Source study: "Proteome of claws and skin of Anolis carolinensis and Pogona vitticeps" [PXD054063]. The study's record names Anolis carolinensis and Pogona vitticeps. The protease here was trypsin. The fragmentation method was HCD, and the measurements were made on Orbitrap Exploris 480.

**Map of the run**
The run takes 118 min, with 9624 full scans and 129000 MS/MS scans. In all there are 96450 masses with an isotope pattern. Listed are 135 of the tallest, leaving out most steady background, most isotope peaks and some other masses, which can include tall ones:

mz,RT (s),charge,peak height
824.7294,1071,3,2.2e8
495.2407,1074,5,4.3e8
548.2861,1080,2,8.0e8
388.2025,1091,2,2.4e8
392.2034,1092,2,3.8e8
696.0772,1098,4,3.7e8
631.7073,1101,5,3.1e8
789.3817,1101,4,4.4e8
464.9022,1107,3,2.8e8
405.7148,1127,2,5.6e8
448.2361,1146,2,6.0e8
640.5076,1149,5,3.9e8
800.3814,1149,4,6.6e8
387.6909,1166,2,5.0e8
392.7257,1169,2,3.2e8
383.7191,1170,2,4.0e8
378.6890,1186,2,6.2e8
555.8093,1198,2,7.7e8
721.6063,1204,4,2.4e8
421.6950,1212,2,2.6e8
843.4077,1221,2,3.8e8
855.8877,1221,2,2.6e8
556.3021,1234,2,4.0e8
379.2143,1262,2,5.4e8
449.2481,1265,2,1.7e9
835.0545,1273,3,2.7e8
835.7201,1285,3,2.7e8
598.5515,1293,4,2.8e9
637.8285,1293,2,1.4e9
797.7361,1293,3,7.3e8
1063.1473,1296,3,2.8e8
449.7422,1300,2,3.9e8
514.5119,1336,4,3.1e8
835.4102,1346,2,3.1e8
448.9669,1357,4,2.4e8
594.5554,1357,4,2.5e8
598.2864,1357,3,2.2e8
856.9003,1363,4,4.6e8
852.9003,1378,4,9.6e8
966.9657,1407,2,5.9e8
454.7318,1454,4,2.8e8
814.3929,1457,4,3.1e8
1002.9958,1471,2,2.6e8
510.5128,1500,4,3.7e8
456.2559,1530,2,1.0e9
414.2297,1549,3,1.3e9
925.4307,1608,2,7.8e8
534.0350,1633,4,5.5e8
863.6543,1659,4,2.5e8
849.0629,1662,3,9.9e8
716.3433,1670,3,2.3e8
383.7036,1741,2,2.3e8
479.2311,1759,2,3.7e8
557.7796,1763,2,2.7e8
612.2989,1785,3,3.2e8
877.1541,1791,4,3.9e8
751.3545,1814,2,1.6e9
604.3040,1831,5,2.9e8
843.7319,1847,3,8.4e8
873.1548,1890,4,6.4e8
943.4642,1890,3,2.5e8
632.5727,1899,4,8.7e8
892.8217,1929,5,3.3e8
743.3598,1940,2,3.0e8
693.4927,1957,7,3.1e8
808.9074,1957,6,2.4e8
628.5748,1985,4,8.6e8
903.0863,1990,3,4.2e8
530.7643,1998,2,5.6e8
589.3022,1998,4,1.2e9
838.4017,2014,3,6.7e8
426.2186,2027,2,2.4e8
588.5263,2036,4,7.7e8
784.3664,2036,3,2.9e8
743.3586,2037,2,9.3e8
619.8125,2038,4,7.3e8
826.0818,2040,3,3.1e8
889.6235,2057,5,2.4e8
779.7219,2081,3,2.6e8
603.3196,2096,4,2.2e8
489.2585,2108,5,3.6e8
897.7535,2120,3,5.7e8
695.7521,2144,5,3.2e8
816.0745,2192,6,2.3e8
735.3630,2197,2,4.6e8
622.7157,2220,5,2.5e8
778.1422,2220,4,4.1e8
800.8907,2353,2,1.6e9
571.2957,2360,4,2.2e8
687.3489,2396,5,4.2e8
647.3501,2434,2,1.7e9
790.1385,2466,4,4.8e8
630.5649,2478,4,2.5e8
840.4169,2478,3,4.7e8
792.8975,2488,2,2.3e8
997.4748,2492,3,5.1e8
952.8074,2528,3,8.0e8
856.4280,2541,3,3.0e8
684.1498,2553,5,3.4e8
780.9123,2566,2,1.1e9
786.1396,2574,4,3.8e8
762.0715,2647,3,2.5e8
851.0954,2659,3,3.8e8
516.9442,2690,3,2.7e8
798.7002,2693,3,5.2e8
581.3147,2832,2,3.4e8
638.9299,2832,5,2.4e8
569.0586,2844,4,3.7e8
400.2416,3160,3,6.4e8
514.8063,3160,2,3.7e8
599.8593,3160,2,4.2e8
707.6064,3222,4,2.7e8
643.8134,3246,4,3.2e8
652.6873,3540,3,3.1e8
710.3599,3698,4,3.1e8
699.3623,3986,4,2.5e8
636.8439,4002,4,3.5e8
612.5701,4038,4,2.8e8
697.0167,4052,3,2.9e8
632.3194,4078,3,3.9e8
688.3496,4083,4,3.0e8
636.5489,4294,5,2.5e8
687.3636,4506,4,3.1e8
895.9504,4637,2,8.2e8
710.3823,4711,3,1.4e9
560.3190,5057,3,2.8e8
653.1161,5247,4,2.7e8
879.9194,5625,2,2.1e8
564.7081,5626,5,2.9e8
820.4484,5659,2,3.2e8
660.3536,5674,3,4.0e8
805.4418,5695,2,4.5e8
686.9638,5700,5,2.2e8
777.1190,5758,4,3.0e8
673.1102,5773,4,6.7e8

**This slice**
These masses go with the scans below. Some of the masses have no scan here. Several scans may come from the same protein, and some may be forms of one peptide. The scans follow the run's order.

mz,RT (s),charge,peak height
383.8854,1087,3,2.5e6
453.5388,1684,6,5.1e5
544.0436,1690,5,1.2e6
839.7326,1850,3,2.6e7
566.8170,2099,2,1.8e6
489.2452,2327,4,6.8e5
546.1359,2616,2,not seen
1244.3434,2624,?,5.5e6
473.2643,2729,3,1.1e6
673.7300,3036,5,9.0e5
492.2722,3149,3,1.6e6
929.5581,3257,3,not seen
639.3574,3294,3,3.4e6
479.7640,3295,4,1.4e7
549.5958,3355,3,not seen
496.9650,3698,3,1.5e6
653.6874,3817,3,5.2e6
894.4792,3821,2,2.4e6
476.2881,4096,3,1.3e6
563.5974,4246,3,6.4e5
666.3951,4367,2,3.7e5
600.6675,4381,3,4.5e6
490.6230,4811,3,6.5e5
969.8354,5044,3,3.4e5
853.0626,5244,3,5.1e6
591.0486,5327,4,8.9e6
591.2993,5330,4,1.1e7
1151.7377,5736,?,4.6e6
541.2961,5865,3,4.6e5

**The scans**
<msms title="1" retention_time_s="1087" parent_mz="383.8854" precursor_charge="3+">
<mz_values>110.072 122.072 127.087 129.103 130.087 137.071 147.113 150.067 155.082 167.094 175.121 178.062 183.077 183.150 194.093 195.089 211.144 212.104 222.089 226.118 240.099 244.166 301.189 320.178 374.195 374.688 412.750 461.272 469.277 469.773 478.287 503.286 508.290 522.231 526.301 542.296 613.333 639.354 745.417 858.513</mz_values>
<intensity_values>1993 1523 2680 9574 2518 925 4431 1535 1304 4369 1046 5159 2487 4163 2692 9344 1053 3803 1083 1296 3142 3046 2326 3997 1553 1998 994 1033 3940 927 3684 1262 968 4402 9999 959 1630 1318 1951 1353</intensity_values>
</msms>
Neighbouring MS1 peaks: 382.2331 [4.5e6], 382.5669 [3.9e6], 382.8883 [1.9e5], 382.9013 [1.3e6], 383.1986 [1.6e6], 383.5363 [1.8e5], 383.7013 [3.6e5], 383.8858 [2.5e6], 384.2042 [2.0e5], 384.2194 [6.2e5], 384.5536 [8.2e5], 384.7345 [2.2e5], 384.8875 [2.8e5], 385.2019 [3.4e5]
Marked peaks: 147.11 y1, 503.29 y4, 745.42 y6, 858.51 y7, 478.29 y8 2+, 195.09 b2, 129.10 y1-H2O, 130.09 y1-NH3, 469.28 y8-H2O 2+, 469.77 y8-NH3 2+, 167.09 a2, 110.07 immonium H
ID: GHPINKQVEK
Posterior probability: 90%

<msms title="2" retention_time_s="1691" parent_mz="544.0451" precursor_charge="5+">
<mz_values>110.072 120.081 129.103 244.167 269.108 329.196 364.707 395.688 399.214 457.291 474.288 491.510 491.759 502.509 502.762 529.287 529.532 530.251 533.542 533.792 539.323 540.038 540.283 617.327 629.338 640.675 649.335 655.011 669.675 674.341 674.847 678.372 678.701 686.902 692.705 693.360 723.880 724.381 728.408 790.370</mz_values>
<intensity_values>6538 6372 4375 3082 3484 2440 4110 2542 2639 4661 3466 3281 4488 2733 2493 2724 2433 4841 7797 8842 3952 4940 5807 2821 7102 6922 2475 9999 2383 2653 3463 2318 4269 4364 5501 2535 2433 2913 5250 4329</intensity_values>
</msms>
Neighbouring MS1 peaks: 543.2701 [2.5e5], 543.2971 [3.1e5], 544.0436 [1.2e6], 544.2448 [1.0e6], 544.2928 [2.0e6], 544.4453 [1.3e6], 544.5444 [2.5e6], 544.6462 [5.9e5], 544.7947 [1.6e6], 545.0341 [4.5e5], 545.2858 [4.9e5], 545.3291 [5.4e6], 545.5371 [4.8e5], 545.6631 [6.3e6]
Marked peaks: 399.21 y3, 530.25 y4, 790.37 y6, 395.69 y6 2+, 269.11 b2, 110.07 immonium H, 120.08 immonium F
ID: MHKPESC[Carbamidomethyl]SDGRVEHFEPYMSHR
Posterior probability: 60%

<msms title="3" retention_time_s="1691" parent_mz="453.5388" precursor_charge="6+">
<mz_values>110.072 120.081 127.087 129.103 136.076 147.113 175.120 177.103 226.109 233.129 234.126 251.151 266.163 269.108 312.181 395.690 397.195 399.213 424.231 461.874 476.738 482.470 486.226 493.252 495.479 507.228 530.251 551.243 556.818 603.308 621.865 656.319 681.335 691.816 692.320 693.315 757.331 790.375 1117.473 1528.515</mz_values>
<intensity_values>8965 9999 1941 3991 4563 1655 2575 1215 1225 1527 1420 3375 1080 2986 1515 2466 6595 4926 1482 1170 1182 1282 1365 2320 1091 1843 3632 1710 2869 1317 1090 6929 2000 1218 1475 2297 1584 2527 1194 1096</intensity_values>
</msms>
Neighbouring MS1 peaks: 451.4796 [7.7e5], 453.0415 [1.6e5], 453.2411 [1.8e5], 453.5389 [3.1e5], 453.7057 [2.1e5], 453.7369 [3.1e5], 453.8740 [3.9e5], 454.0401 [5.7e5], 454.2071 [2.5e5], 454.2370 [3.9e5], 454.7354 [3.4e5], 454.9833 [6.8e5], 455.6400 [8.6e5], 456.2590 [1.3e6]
Marked peaks: 175.12 y1, 312.18 y2, 399.21 y3, 530.25 y4, 693.32 y5, 790.38 y6, 395.69 y6 2+, 269.11 b2, 757.33 b13 2+, 692.32 b6-H2O, 266.16 HK internal, 110.07 immonium H, 120.08 immonium F, 136.08 immonium Y
ID: MHKPESC[Carbamidomethyl]SDGRVEHFEPYMSHR
Posterior probability: 90%

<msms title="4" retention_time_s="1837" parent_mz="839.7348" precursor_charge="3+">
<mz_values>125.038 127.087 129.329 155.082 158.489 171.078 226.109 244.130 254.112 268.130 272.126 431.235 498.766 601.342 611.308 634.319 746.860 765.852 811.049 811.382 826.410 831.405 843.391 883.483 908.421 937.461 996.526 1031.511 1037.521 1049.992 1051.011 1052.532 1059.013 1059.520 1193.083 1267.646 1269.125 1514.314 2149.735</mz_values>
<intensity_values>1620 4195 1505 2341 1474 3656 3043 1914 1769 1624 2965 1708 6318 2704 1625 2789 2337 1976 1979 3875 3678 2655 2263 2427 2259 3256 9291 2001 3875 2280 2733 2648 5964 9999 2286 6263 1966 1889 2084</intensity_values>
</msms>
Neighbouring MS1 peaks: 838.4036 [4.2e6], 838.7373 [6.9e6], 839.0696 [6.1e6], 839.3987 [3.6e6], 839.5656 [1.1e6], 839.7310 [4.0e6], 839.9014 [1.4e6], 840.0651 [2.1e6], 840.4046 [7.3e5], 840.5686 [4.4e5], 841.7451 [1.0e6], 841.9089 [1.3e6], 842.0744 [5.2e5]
Marked peaks: none
ID: unassigned

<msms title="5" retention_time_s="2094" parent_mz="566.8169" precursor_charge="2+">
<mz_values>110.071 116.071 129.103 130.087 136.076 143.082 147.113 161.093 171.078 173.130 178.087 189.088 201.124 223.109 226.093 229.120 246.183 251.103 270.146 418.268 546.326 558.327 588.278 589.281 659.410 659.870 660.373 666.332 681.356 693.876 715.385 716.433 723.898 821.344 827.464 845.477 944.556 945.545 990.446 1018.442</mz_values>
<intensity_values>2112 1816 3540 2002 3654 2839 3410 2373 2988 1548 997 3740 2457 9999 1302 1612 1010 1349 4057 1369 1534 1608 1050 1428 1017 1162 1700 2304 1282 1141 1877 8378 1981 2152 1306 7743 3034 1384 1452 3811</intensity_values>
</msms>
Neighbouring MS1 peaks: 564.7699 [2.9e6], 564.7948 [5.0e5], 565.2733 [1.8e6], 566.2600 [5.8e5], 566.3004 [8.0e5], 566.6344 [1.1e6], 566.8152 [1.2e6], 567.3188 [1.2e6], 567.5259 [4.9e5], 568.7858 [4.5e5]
Marked peaks: 147.11 y1, 246.18 y2, 418.27 y4, 546.33 y5, 659.41 y6, 716.43 y7, 845.48 y8, 189.09 b2, 129.10 y1-H2O, 130.09 y1-NH3, 827.46 y8-H2O, 171.08 b2-H2O, 270.15 b3-H2O, 161.09 a2, 173.13 TV-CO internal, 201.12 TV internal, 229.12 VE internal
ID: STVEGIQATVK
Posterior probability: 99%

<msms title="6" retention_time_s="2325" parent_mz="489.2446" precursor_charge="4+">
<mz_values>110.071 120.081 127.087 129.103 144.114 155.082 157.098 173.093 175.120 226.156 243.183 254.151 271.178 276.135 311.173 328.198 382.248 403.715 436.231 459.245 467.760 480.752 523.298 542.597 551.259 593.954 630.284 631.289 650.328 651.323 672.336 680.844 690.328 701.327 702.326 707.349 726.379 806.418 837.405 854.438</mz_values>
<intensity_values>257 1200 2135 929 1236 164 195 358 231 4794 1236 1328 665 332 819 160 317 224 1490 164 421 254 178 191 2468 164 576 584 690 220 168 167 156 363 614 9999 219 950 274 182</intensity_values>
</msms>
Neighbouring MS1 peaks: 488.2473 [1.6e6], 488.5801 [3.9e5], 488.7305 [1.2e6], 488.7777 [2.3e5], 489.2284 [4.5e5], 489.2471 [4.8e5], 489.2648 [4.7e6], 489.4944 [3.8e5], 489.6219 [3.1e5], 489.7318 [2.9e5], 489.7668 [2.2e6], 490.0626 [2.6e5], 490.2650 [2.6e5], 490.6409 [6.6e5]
Marked peaks: 726.38 y6, 854.44 y7, 129.10 y1-H2O, 837.41 y7-NH3, 173.09 a2, 110.07 immonium H
ID: AENRQEC[Carbamidomethyl]LVQAEEHLK
Posterior probability: 60%

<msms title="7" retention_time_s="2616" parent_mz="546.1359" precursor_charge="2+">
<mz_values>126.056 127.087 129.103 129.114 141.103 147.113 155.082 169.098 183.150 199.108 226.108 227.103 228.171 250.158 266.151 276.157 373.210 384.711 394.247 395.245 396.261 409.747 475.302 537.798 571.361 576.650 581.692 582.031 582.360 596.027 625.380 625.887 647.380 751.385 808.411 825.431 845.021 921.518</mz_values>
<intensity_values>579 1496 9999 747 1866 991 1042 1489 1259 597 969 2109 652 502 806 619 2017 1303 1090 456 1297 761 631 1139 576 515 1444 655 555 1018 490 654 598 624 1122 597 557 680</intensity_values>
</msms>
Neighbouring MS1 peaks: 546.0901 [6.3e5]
Marked peaks: none
ID: no peptide assigned

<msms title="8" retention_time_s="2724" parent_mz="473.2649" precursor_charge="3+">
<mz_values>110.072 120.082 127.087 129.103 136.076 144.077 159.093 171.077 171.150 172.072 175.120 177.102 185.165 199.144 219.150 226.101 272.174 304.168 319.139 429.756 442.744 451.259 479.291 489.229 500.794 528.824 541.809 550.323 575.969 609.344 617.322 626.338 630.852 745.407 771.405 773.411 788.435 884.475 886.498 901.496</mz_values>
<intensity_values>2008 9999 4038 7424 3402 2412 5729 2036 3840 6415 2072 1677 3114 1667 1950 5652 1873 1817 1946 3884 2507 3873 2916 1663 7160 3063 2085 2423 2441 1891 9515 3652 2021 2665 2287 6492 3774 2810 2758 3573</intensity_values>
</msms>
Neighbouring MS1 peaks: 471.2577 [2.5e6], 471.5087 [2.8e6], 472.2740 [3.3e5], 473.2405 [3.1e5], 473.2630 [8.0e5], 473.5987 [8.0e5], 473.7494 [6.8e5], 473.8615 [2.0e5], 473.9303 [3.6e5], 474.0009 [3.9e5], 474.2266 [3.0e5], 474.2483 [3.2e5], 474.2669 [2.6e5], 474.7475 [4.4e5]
Marked peaks: 617.32 y5, 788.44 y6, 901.50 y7, 451.26 y7 2+, 500.79 y8 2+, 550.32 y9 2+, 172.07 b2, 319.14 b3, 129.10 y1-H2O, 771.41 y6-NH3, 884.48 y7-NH3, 442.74 y7-NH3 2+, 541.81 y9-NH3 2+, 144.08 a2, 171.15 VV-CO internal, 199.14 VV internal, 304.17 GFV internal, 120.08 immonium F
ID: NGFVVLK[Carbamyl]GRPC[Carbamidomethyl]K
Posterior probability: 90%

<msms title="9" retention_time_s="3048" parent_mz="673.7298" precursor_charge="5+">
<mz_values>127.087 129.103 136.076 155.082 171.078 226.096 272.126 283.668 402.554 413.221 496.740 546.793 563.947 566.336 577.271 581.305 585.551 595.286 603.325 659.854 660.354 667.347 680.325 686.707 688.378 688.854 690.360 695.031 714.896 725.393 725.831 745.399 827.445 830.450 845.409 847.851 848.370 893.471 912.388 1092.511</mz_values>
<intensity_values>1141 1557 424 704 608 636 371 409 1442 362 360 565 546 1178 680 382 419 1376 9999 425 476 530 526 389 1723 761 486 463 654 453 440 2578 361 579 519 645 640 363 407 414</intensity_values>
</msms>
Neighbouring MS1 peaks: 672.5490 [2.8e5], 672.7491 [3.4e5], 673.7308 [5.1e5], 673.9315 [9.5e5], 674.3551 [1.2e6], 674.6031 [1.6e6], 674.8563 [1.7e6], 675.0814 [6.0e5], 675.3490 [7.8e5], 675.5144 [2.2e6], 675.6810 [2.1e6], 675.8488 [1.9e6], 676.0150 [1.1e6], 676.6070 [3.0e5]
Marked peaks: 566.34 y5, 283.67 y5 2+, 714.90 y12 2+, 893.47 y15 2+, 496.74 b8 2+, 725.83 b12 2+, 847.85 b14 2+, 912.39 b15 2+, 129.10 y1-H2O, 827.45 y14-NH3 2+, 136.08 immonium Y
ID: [Acetyl]-TEKEPEVHVEDDEDELDTKLNYKPPPQK
Posterior probability: 90%

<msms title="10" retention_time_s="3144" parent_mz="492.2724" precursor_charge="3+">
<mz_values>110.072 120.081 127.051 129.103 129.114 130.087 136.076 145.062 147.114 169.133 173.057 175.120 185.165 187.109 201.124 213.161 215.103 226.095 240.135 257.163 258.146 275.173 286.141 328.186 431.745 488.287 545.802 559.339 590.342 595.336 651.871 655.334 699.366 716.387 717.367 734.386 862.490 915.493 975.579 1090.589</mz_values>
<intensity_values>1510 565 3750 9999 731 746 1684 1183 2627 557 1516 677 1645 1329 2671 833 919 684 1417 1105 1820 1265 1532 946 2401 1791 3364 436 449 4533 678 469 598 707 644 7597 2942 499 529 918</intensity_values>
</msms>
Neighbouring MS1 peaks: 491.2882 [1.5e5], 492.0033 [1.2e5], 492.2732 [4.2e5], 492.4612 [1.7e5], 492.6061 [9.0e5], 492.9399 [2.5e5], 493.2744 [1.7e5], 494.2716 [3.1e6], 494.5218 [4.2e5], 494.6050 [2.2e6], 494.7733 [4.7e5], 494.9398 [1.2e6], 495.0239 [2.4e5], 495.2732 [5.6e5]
Marked peaks: 147.11 y1, 275.17 y2, 734.39 y7, 862.49 y8, 431.75 y8 2+, 975.58 y9, 488.29 y9 2+, 1090.59 y10, 545.80 y10 2+, 595.34 y11 2+, 651.87 y12 2+, 173.06 b2, 286.14 b3, 129.10 y1-H2O, 130.09 y1-NH3, 257.16 y2-H2O, 716.39 y7-H2O, 717.37 y7-NH3, 145.06 a2, 258.15 a3, 185.17 IV-CO internal, 187.11 VD-CO internal, 213.16 IV internal, 215.10 VD internal, 328.19 DIV internal
ID: GDIVDIKGMGTIQK
Posterior probability: 99%

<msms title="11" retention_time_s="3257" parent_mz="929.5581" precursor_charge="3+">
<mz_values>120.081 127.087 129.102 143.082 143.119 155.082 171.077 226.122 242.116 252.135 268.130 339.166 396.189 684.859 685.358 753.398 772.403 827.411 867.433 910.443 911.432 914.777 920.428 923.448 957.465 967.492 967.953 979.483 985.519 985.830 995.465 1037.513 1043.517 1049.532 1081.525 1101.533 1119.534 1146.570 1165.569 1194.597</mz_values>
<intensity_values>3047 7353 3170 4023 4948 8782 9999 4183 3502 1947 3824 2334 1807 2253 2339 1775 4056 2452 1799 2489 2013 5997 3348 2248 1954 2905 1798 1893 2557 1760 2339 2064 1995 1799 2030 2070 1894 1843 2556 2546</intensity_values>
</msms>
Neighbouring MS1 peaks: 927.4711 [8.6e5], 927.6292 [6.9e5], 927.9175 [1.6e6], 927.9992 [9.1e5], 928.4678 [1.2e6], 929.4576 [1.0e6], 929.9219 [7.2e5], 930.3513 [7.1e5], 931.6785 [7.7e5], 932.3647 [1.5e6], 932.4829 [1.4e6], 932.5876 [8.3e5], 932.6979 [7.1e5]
Marked peaks: none
ID: unknown

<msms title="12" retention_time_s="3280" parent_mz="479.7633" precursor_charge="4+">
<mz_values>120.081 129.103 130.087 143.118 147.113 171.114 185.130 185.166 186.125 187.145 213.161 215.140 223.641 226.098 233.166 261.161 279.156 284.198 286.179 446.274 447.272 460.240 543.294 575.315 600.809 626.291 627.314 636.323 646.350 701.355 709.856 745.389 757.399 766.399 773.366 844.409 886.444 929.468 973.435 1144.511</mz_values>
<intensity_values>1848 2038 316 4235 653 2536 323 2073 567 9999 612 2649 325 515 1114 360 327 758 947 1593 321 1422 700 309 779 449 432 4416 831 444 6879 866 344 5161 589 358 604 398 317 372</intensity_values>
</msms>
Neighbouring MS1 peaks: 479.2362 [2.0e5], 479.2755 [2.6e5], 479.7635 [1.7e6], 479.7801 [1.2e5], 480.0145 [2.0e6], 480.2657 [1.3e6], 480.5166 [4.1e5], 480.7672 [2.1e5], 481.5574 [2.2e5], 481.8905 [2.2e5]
Marked peaks: 147.11 y1, 446.27 y5, 223.64 y5 2+, 575.32 y6, 646.35 y7, 929.47 y10, 543.29 y11 2+, 600.81 y12 2+, 636.32 y13 2+, 709.86 y14 2+, 766.40 y15 2+, 215.14 b2, 286.18 b3, 129.10 y1-H2O, 130.09 y1-NH3, 279.16 y6-H2O 2+, 627.31 y13-H2O 2+, 757.40 y15-H2O 2+, 187.15 a2, 143.12 AV-CO internal, 171.11 AV internal, 185.13 LA internal, 185.17 VL-CO internal, 186.13 GK internal, 213.16 VL internal, 233.17 LF-CO internal, 261.16 LF internal, 284.20 LAV internal, 120.08 immonium F
ID: TLAVLFADRPADAEGGGKK
Posterior probability: 99%

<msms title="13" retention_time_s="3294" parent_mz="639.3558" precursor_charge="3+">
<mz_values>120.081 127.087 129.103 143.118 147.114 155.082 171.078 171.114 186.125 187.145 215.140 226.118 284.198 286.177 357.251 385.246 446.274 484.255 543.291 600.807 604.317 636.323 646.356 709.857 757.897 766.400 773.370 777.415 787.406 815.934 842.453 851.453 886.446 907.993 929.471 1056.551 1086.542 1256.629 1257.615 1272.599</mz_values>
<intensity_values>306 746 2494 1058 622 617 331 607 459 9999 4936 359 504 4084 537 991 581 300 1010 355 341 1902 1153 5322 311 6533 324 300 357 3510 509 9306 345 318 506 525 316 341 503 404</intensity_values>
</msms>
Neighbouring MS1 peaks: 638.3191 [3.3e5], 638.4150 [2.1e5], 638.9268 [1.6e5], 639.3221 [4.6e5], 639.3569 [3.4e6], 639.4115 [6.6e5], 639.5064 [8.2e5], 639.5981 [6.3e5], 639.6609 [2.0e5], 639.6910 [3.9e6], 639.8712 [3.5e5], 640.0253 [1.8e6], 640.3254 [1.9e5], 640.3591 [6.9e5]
The same neutral mass as scan 12, at another charge and at about the same time. Recurring here: that scan's y5, y7, y10, y11 2+, y12 2+, y13 2+, y14 2+ and y15 2+.
Marked peaks: 147.11 y1, 446.27 y5, 646.36 y7, 929.47 y10, 543.29 y11 2+, 600.81 y12 2+, 636.32 y13 2+, 709.86 y14 2+, 766.40 y15 2+, 815.93 y16 2+, 851.45 y17 2+, 907.99 y18 2+, 215.14 b2, 286.18 b3, 385.25 b4, 129.10 y1-H2O, 842.45 y17-H2O 2+, 187.15 a2, 357.25 a4, 143.12 AV-CO internal, 171.11 AV internal, 186.13 GK internal, 284.20 LAV internal, 120.08 immonium F
ID: TLAVLFADRPADAEGGGKK
Posterior probability: 90%

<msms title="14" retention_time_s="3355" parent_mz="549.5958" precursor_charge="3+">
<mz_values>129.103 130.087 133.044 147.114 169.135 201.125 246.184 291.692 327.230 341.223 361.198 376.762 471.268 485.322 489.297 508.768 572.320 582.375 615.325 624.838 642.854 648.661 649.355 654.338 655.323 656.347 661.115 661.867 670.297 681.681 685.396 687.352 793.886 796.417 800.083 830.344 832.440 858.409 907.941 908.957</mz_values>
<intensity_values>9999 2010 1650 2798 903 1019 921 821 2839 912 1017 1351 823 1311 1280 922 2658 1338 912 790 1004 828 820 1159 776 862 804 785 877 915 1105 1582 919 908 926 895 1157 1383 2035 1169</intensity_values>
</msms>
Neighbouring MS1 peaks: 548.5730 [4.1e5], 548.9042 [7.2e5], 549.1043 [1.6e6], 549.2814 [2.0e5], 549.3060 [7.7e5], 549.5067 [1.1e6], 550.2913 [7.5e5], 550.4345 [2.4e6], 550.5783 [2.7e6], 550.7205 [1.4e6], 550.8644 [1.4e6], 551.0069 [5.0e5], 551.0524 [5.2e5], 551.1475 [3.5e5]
Marked peaks: 471.27 y4, 572.32 y5, 685.40 y6, 670.30 b5, 830.34 b6, 133.04 immonium C(cam)
ID: KC[Carbamidomethyl]FYAC[Carbamidomethyl]MLTAQPR picked at isotope +1
Posterior probability: 90%

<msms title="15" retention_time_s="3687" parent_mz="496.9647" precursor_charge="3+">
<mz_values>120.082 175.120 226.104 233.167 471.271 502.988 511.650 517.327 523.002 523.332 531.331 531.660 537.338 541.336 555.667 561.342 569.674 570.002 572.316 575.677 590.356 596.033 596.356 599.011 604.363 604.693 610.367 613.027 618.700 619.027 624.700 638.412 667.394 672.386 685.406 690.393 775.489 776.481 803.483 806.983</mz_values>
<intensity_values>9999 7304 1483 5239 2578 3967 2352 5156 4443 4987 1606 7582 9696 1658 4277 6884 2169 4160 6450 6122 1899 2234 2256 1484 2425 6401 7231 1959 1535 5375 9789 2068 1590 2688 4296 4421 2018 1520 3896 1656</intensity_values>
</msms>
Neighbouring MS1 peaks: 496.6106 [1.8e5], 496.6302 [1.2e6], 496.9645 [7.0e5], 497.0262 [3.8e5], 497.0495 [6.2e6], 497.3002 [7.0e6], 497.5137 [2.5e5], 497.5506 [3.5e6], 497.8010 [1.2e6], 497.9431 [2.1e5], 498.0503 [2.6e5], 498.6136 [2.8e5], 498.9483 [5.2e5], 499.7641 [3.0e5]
Marked peaks: 175.12 y1, 471.27 y4, 572.32 y5, 685.41 y6, 690.39 b6, 803.48 b7, 667.39 y6-H2O, 120.08 b2-NH3 2+, 672.39 b6-H2O, 775.49 a7
ID: RVLYASILTAQPR picked at isotope +1
Posterior probability: 90%

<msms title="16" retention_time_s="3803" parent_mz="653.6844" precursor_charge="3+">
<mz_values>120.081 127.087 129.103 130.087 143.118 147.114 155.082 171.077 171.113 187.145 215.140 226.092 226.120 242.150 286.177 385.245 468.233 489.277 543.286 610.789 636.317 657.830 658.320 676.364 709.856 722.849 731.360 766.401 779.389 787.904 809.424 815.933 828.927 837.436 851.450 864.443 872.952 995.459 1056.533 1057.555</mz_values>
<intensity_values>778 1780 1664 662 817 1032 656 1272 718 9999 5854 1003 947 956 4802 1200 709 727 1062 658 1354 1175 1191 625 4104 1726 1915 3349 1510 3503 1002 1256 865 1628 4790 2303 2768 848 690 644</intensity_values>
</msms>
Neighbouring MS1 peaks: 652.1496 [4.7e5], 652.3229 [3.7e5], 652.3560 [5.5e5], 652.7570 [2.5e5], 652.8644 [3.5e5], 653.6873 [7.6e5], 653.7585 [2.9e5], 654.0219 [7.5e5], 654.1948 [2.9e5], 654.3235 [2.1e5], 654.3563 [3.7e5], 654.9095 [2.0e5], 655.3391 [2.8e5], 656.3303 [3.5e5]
Marked peaks: 147.11 y1, 489.28 y5, 657.83 y13 2+, 731.36 y14 2+, 787.90 y15 2+, 837.44 y16 2+, 872.95 y17 2+, 215.14 b2, 286.18 b3, 385.25 b4, 129.10 y1-H2O, 130.09 y1-NH3, 722.85 y14-NH3 2+, 779.39 y15-NH3 2+, 828.93 y16-NH3 2+, 864.44 y17-NH3 2+, 187.15 a2, 143.12 AV-CO internal, 171.11 AV internal, 120.08 immonium F
ID: TLAVLFADRPADAEGGGK[Carbamyl]K
Posterior probability: 25%

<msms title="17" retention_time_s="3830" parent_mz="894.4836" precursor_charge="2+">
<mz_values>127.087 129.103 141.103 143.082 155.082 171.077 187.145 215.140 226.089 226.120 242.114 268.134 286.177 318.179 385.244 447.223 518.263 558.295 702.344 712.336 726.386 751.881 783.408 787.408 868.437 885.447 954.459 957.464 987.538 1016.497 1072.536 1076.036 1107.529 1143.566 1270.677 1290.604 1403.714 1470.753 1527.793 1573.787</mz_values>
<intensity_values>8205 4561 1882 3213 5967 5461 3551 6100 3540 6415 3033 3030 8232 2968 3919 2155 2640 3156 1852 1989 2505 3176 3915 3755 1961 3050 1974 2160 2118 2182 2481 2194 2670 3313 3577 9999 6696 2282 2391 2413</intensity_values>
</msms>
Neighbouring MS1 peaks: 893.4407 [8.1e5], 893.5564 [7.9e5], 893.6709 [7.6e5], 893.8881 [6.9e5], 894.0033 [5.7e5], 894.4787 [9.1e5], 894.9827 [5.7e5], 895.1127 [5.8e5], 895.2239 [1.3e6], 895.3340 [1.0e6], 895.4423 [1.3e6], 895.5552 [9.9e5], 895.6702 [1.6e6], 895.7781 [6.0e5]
Against scan 13, this peptide measures about 128.09 Da lighter. The peaks in common include that scan's b2, b3 and b4. Shifted by that mass, divided by the ion's charge: scan 13's y5 to 318.18 (y4 here), y7 to 518.26 (y6 here), y15 2+ to 702.34 (y14 2+ here), y16 2+ to 751.88 (y15 2+ here), y17 2+ to 787.41 (y16 2+ here).
Marked peaks: 318.18 y4, 447.22 y5, 518.26 y6, 957.46 y10, 1290.60 y13, 1403.71 y14, 702.34 y14 2+, 751.88 y15 2+, 1573.79 y16, 787.41 y16 2+, 215.14 b2, 286.18 b3, 385.24 b4, 1270.68 b12, 1470.75 b14, 1527.79 b15, 129.10 y1-H2O, 187.15 a2, 885.45 precursor-H2O 2+
ID: TLAVLFADRPADAEGGGK
Posterior probability: 90%

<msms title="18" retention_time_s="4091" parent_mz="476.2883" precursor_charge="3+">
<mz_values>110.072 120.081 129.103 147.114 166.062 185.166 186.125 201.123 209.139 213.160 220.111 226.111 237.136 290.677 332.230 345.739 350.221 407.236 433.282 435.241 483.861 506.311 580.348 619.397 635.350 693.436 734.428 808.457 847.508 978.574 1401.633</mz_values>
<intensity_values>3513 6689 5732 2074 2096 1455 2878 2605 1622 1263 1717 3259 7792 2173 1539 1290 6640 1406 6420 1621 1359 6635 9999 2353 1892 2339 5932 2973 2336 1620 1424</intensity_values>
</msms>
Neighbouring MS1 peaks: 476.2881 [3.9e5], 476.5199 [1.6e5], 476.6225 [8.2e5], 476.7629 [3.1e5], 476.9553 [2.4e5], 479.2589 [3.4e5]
Marked peaks: 147.11 y1, 332.23 y3, 433.28 y4, 580.35 y5, 290.68 y5 2+, 693.44 y6, 808.46 y7, 978.57 y9, 237.14 b2, 350.22 b3, 506.31 b5, 619.40 b6, 734.43 b7, 847.51 b8, 129.10 y1-H2O, 209.14 a2, 185.17 LV-CO internal, 186.13 GK internal, 213.16 LV internal, 110.07 immonium H, 120.08 immonium F
ID: VHLVGIDIFTGKK
Posterior probability: 99%

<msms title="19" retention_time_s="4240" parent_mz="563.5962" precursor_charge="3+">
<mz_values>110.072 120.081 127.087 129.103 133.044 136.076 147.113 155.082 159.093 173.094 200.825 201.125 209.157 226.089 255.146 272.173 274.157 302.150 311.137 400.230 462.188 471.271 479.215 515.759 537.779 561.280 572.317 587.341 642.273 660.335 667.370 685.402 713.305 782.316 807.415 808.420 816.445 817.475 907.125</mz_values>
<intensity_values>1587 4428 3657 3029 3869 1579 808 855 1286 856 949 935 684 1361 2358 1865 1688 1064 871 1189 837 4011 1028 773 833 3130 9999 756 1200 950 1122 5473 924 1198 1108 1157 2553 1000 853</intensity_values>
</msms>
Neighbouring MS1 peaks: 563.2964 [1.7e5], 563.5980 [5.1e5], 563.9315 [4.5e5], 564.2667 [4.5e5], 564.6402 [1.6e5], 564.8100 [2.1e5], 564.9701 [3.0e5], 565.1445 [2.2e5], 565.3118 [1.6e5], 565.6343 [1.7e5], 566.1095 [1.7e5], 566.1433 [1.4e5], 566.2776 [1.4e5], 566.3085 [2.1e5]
Marked peaks: 272.17 y2, 400.23 y3, 471.27 y4, 572.32 y5, 685.40 y6, 816.45 y7, 479.22 b3, 642.27 b4, 713.31 b5, 255.15 y2-NH3, 462.19 b3-NH3, 155.08 TA-H2O internal, 173.09 TA internal, 120.08 immonium F, 133.04 immonium C(cam), 136.08 immonium Y
ID: K[Carbamyl]C[Carbamidomethyl]FYAC[Carbamidomethyl]MLTAQPR
Posterior probability: 55%
Lower-ranked matches: [Carbamyl]-KC[Carbamidomethyl]FYAC[Carbamidomethyl]MLTAQPR [30%]

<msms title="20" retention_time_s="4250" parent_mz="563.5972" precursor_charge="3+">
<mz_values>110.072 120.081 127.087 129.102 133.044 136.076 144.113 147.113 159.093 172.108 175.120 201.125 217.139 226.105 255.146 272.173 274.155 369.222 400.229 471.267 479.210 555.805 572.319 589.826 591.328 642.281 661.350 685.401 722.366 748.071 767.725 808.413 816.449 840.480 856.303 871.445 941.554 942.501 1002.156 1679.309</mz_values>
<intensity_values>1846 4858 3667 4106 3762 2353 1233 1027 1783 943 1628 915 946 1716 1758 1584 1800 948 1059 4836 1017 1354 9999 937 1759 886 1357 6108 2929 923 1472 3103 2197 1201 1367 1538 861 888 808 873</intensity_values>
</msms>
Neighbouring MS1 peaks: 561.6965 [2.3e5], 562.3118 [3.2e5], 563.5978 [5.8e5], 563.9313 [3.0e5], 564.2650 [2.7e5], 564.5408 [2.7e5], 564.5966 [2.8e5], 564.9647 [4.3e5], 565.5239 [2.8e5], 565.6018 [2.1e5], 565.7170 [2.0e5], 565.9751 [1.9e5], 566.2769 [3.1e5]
Marked peaks: 175.12 y1, 272.17 y2, 400.23 y3, 471.27 y4, 572.32 y5, 685.40 y6, 816.45 y7, 479.21 b3, 642.28 b4, 255.15 y2-NH3, 856.30 b6-NH3, 144.11 a1, 120.08 immonium F, 133.04 immonium C(cam), 136.08 immonium Y
ID: K[Carbamyl]C[Carbamidomethyl]FYAC[Carbamidomethyl]MLTAQPR
Posterior probability: 60%
Lower-ranked matches: [Carbamyl]-KC[Carbamidomethyl]FYAC[Carbamidomethyl]MLTAQPR [25%]

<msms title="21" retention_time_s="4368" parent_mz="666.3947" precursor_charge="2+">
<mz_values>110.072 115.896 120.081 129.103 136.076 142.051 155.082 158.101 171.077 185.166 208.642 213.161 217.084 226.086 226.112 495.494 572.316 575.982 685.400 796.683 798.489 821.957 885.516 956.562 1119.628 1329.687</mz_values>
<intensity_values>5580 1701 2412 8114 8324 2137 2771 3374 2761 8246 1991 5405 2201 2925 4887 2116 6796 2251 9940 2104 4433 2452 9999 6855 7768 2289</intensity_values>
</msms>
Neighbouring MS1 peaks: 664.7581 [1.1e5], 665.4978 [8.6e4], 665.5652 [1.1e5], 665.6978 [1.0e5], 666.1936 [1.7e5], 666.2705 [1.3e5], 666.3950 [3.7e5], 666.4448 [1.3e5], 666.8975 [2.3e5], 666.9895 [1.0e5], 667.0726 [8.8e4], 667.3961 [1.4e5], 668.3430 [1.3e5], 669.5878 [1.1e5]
Marked peaks: 572.32 y5, 685.40 y6, 798.49 y7, 885.52 y8, 956.56 y9, 1119.63 y10, 213.16 b2, 185.17 a2, 136.08 immonium Y
ID: VLYASILTAQPR
Posterior probability: 99%

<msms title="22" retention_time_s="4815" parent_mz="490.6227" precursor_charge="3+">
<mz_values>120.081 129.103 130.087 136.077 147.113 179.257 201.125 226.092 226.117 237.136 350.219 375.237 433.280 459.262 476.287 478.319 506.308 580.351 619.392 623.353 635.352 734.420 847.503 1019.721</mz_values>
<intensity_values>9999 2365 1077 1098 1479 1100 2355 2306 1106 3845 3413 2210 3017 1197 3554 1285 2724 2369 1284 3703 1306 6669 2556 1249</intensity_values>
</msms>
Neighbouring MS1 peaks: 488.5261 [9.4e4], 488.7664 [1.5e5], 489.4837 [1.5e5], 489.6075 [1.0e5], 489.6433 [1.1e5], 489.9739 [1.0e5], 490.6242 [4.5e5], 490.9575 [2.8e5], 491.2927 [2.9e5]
Compared with scan 18, the neutral mass is about 43.00 Da heavier. Shared peaks include scan 18's b2, b3, b5, b6, b7, b8 and y1. Shifted by that mass: scan 18's y3 to 375.24, y4 to 476.29, y5 to 623.35.
Marked peaks: 147.11 y1, 375.24 y3, 476.29 y4, 623.35 y5, 237.14 b2, 350.22 b3, 506.31 b5, 619.39 b6, 734.42 b7, 847.50 b8, 129.10 y1-H2O, 130.09 y1-NH3, 459.26 y4-NH3, 120.08 immonium F
ID: VHLVGIDIFTGK[Carbamyl]K
Posterior probability: 90%

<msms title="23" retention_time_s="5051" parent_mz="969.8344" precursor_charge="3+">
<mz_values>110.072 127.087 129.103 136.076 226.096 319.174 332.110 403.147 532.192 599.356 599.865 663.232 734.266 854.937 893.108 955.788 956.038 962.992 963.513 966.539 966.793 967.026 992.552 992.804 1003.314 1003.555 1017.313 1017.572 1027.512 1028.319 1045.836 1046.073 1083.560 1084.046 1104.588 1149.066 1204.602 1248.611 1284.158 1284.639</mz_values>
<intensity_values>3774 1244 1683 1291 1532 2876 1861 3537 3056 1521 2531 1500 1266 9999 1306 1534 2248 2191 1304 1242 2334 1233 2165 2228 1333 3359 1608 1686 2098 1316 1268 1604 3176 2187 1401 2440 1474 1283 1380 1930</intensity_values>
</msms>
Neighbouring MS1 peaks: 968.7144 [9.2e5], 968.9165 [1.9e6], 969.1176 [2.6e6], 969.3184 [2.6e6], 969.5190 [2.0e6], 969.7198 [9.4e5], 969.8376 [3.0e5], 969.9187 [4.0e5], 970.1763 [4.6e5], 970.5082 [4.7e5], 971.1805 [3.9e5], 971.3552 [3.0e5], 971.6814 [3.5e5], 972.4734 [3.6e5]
Marked peaks: 319.17 y3, 854.94 y15 2+, 962.99 y17 2+, 1083.56 y19 2+, 1149.07 y20 2+, 1248.61 y22 2+, 1204.60 y21-NH3 2+, 136.08 immonium Y
ID: LVQAAQMLQTDPYSVPARDYLIDGSR
Posterior probability: 60%

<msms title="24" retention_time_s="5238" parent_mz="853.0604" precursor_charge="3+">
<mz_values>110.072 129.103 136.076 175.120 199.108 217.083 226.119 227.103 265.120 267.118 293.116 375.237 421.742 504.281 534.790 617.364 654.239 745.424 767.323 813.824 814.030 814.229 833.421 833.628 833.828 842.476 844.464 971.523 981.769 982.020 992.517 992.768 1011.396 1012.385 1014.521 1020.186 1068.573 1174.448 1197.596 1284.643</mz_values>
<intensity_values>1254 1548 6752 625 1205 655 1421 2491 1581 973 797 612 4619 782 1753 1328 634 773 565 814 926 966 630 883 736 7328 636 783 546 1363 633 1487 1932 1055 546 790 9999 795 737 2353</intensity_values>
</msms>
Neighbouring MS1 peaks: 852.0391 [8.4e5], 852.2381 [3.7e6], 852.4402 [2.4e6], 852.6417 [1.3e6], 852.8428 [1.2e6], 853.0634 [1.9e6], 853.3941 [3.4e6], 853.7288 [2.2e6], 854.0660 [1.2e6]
Marked peaks: 175.12 y1, 375.24 y3, 504.28 y4, 617.36 y5, 745.42 y6, 842.48 y7, 421.74 y7 2+, 971.52 y8, 1068.57 y9, 534.79 y9 2+, 1284.64 y11, 654.24 b6, 767.32 b7, 1011.40 b9, 267.12 a2, 199.11 EP-CO internal, 217.08 SE internal, 226.12 PQ internal, 227.10 EP internal, 136.08 immonium Y
ID: MYGGNMLEDYVSEPEPQLETVR
Posterior probability: 99%

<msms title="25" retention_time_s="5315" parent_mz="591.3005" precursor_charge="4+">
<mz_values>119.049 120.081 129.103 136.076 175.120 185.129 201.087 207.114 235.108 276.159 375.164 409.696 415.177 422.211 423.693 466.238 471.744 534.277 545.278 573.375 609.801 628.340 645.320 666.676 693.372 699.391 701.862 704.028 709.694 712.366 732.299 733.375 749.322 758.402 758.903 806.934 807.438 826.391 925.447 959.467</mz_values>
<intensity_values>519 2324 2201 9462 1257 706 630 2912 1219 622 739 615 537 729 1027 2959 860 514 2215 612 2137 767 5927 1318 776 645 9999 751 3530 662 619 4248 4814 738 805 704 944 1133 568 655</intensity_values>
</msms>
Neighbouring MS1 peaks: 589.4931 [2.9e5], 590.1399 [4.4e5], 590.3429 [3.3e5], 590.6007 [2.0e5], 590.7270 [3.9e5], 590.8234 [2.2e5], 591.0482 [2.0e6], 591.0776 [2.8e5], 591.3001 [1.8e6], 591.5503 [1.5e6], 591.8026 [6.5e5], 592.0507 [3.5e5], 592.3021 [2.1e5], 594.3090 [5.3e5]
Marked peaks: 175.12 y1, 276.16 y4 2+, 422.21 y6 2+, 471.74 y7 2+, 545.28 y8 2+, 609.80 y9 2+, 645.32 y10 2+, 701.86 y11 2+, 758.40 y12 2+, 806.93 y13 2+, 628.34 y15 3+, 666.68 y16 3+, 709.69 y17 3+, 733.38 y18 3+, 235.11 b2, 749.32 b6, 375.16 b6 2+, 423.69 b7 2+, 959.47 b8, 534.28 y4-NH3, 826.39 y6-NH3, 925.45 y7-NH3, 732.30 b6-NH3, 415.18 b7-NH3 2+, 207.11 a2, 185.13 LA internal, 201.09 AE internal, 120.08 immonium F, 136.08 immonium Y, 758.90 y12 2+ isotope, 807.44 y13 2+ isotope
ID: YAEDRNPLLAEFVYEYGRR picked at isotope +1
Posterior probability: 99%

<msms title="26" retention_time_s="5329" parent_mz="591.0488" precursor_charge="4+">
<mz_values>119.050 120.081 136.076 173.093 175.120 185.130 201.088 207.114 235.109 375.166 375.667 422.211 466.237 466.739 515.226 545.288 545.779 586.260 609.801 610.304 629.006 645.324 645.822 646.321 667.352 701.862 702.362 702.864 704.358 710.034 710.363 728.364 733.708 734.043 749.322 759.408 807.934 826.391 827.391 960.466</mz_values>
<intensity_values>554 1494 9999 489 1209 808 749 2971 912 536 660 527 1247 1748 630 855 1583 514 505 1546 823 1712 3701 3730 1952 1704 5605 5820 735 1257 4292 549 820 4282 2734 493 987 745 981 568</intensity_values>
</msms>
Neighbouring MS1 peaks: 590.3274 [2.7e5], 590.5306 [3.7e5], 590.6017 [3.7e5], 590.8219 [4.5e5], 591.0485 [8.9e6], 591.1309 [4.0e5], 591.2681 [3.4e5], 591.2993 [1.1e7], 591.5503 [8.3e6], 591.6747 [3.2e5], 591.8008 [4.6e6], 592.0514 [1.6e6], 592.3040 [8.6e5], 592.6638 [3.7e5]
Marked peaks: 175.12 y1, 422.21 y6 2+, 609.80 y9 2+, 645.32 y10 2+, 701.86 y11 2+, 235.11 b2, 749.32 b6, 375.17 b6 2+, 826.39 y6-NH3, 207.11 a2, 173.09 AE-CO internal, 185.13 LA internal, 201.09 AE internal, 515.23 EDRN internal, 120.08 immonium F, 136.08 immonium Y
ID: YAEDRNPLLAEFVYEYGRR
Posterior probability: 99%

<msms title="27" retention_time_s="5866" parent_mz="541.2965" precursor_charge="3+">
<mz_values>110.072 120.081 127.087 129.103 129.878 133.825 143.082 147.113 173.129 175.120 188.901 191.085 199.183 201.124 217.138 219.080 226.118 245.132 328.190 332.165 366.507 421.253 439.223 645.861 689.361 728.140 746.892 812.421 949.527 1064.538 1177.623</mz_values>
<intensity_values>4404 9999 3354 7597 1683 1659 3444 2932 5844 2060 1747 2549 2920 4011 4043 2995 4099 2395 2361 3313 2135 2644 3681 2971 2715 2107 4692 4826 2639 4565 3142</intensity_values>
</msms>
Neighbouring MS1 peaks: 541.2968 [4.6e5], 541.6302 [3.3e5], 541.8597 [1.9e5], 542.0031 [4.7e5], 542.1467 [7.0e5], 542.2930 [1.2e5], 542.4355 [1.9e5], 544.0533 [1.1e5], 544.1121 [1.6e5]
Marked peaks: 147.11 y1, 439.22 y3, 689.36 y5, 949.53 y7, 1064.54 y8, 1177.62 y9, 645.86 y10 2+, 201.12 b2, 332.17 b3, 129.10 y1-H2O, 173.13 a2, 191.09 SM-CO internal, 217.14 ML-CO internal, 219.08 SM internal, 245.13 ML internal, 110.07 immonium H, 120.08 immonium F
ID: ISMLLDFIHIYEK
Posterior probability: 99%

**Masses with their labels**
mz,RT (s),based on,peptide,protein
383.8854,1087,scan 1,GHPINKQVEK,Alpha-fetoprotein-like (A0A6J0VBV7)
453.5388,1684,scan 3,MHKPESC[Carbamidomethyl]SDGRVEHFEPYMSHR,Alpha-2-macroglobulin-like (A0ABM5FGL5)
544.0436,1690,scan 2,MHKPESC[Carbamidomethyl]SDGRVEHFEPYMSHR (uncertain),"Alpha-2-macroglobulin-like (A0ABM5FGL5), if the peptide is right"
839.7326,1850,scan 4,unknown,-
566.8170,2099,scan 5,STVEGIQATVK,VCL
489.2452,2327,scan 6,AENRQEC[Carbamidomethyl]LVQAEEHLK (uncertain),"Alpha-fetoprotein-like (A0A6J0VBV7), if the peptide is right"
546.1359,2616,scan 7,unknown,-
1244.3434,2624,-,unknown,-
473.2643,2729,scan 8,NGFVVLK[Carbamyl]GRPC[Carbamidomethyl]K,EIF5A
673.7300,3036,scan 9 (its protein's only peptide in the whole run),[Acetyl]-TEKEPEVHVEDDEDELDTKLNYKPPPQK,ARHGDIB (rests on one peptide)
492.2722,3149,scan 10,GDIVDIKGMGTIQK,RPL21
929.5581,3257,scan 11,unknown,-
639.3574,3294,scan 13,TLAVLFADRPADAEGGGKK,Myosin-4-like (A0A6J0SZ37)
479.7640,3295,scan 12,TLAVLFADRPADAEGGGKK,Myosin-4-like (A0A6J0SZ37)
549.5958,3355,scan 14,KC[Carbamidomethyl]FYAC[Carbamidomethyl]MLTAQPR picked at isotope +1,EEF2
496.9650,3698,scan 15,RVLYASILTAQPR picked at isotope +1,a variant or close relative of EEF2
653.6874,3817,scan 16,TLAVLFADRPADAEGGGK[Carbamyl]K (only a guess),"Myosin-4-like (A0A6J0SZ37), if the peptide is right"
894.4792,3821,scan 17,TLAVLFADRPADAEGGGK,Myosin-4-like (A0A6J0SZ37)
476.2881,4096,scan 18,VHLVGIDIFTGKK,EIF5A
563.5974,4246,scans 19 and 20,K[Carbamyl]C[Carbamidomethyl]FYAC[Carbamidomethyl]MLTAQPR (site uncertain),EEF2
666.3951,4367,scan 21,VLYASILTAQPR,a variant or close relative of EEF2
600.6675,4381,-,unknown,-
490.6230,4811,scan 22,VHLVGIDIFTGK[Carbamyl]K,EIF5A
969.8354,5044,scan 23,LVQAAQMLQTDPYSVPARDYLIDGSR (uncertain),"VCL, if the peptide is right"
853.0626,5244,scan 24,MYGGNMLEDYVSEPEPQLETVR,Alpha-2-macroglobulin-like (A0ABM5FGL5)
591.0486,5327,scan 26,YAEDRNPLLAEFVYEYGRR,Alpha-fetoprotein-like (A0A6J0VBV7)
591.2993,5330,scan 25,YAEDRNPLLAEFVYEYGRR picked at isotope +1,Alpha-fetoprotein-like (A0A6J0VBV7)
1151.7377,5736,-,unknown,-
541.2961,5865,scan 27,ISMLLDFIHIYEK,Alpha-fetoprotein-like (A0A6J0VBV7)

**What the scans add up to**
- Scans 1, 25, 26 and 27: 3 peptides of Alpha-fetoprotein-like (LOC110089944, A0A6J0VBV7). These scans cover residues 173-185, 341-359 and 488-497 of its 608 residues. Scan 6 may belong here too.
- Scans 3 and 24: 2 peptides of Alpha-2-macroglobulin-like (LOC110091340, A0ABM5FGL5). These scans cover residues 692-713 and 724-745 of its 1504 residues. Scan 2 may belong here too.
- Scans 8, 18 and 22: 2 peptides of Eukaryotic translation initiation factor 5A (EIF5A, A0A6J0U4D1). These scans cover residues 28-39 and 56-68 of its 154 residues.
- Scans 12, 13 and 17: 2 peptides of Myosin-4-like (LOC110075078, A0A6J0SZ37). These scans cover residues 620-638 of its 1939 residues. Scan 16 may belong here too.
- Scans 14, 15, 19, 20 and 21: 3 peptides of Elongation factor 2 (EEF2, A0A6J0SJC9) or of its close relatives.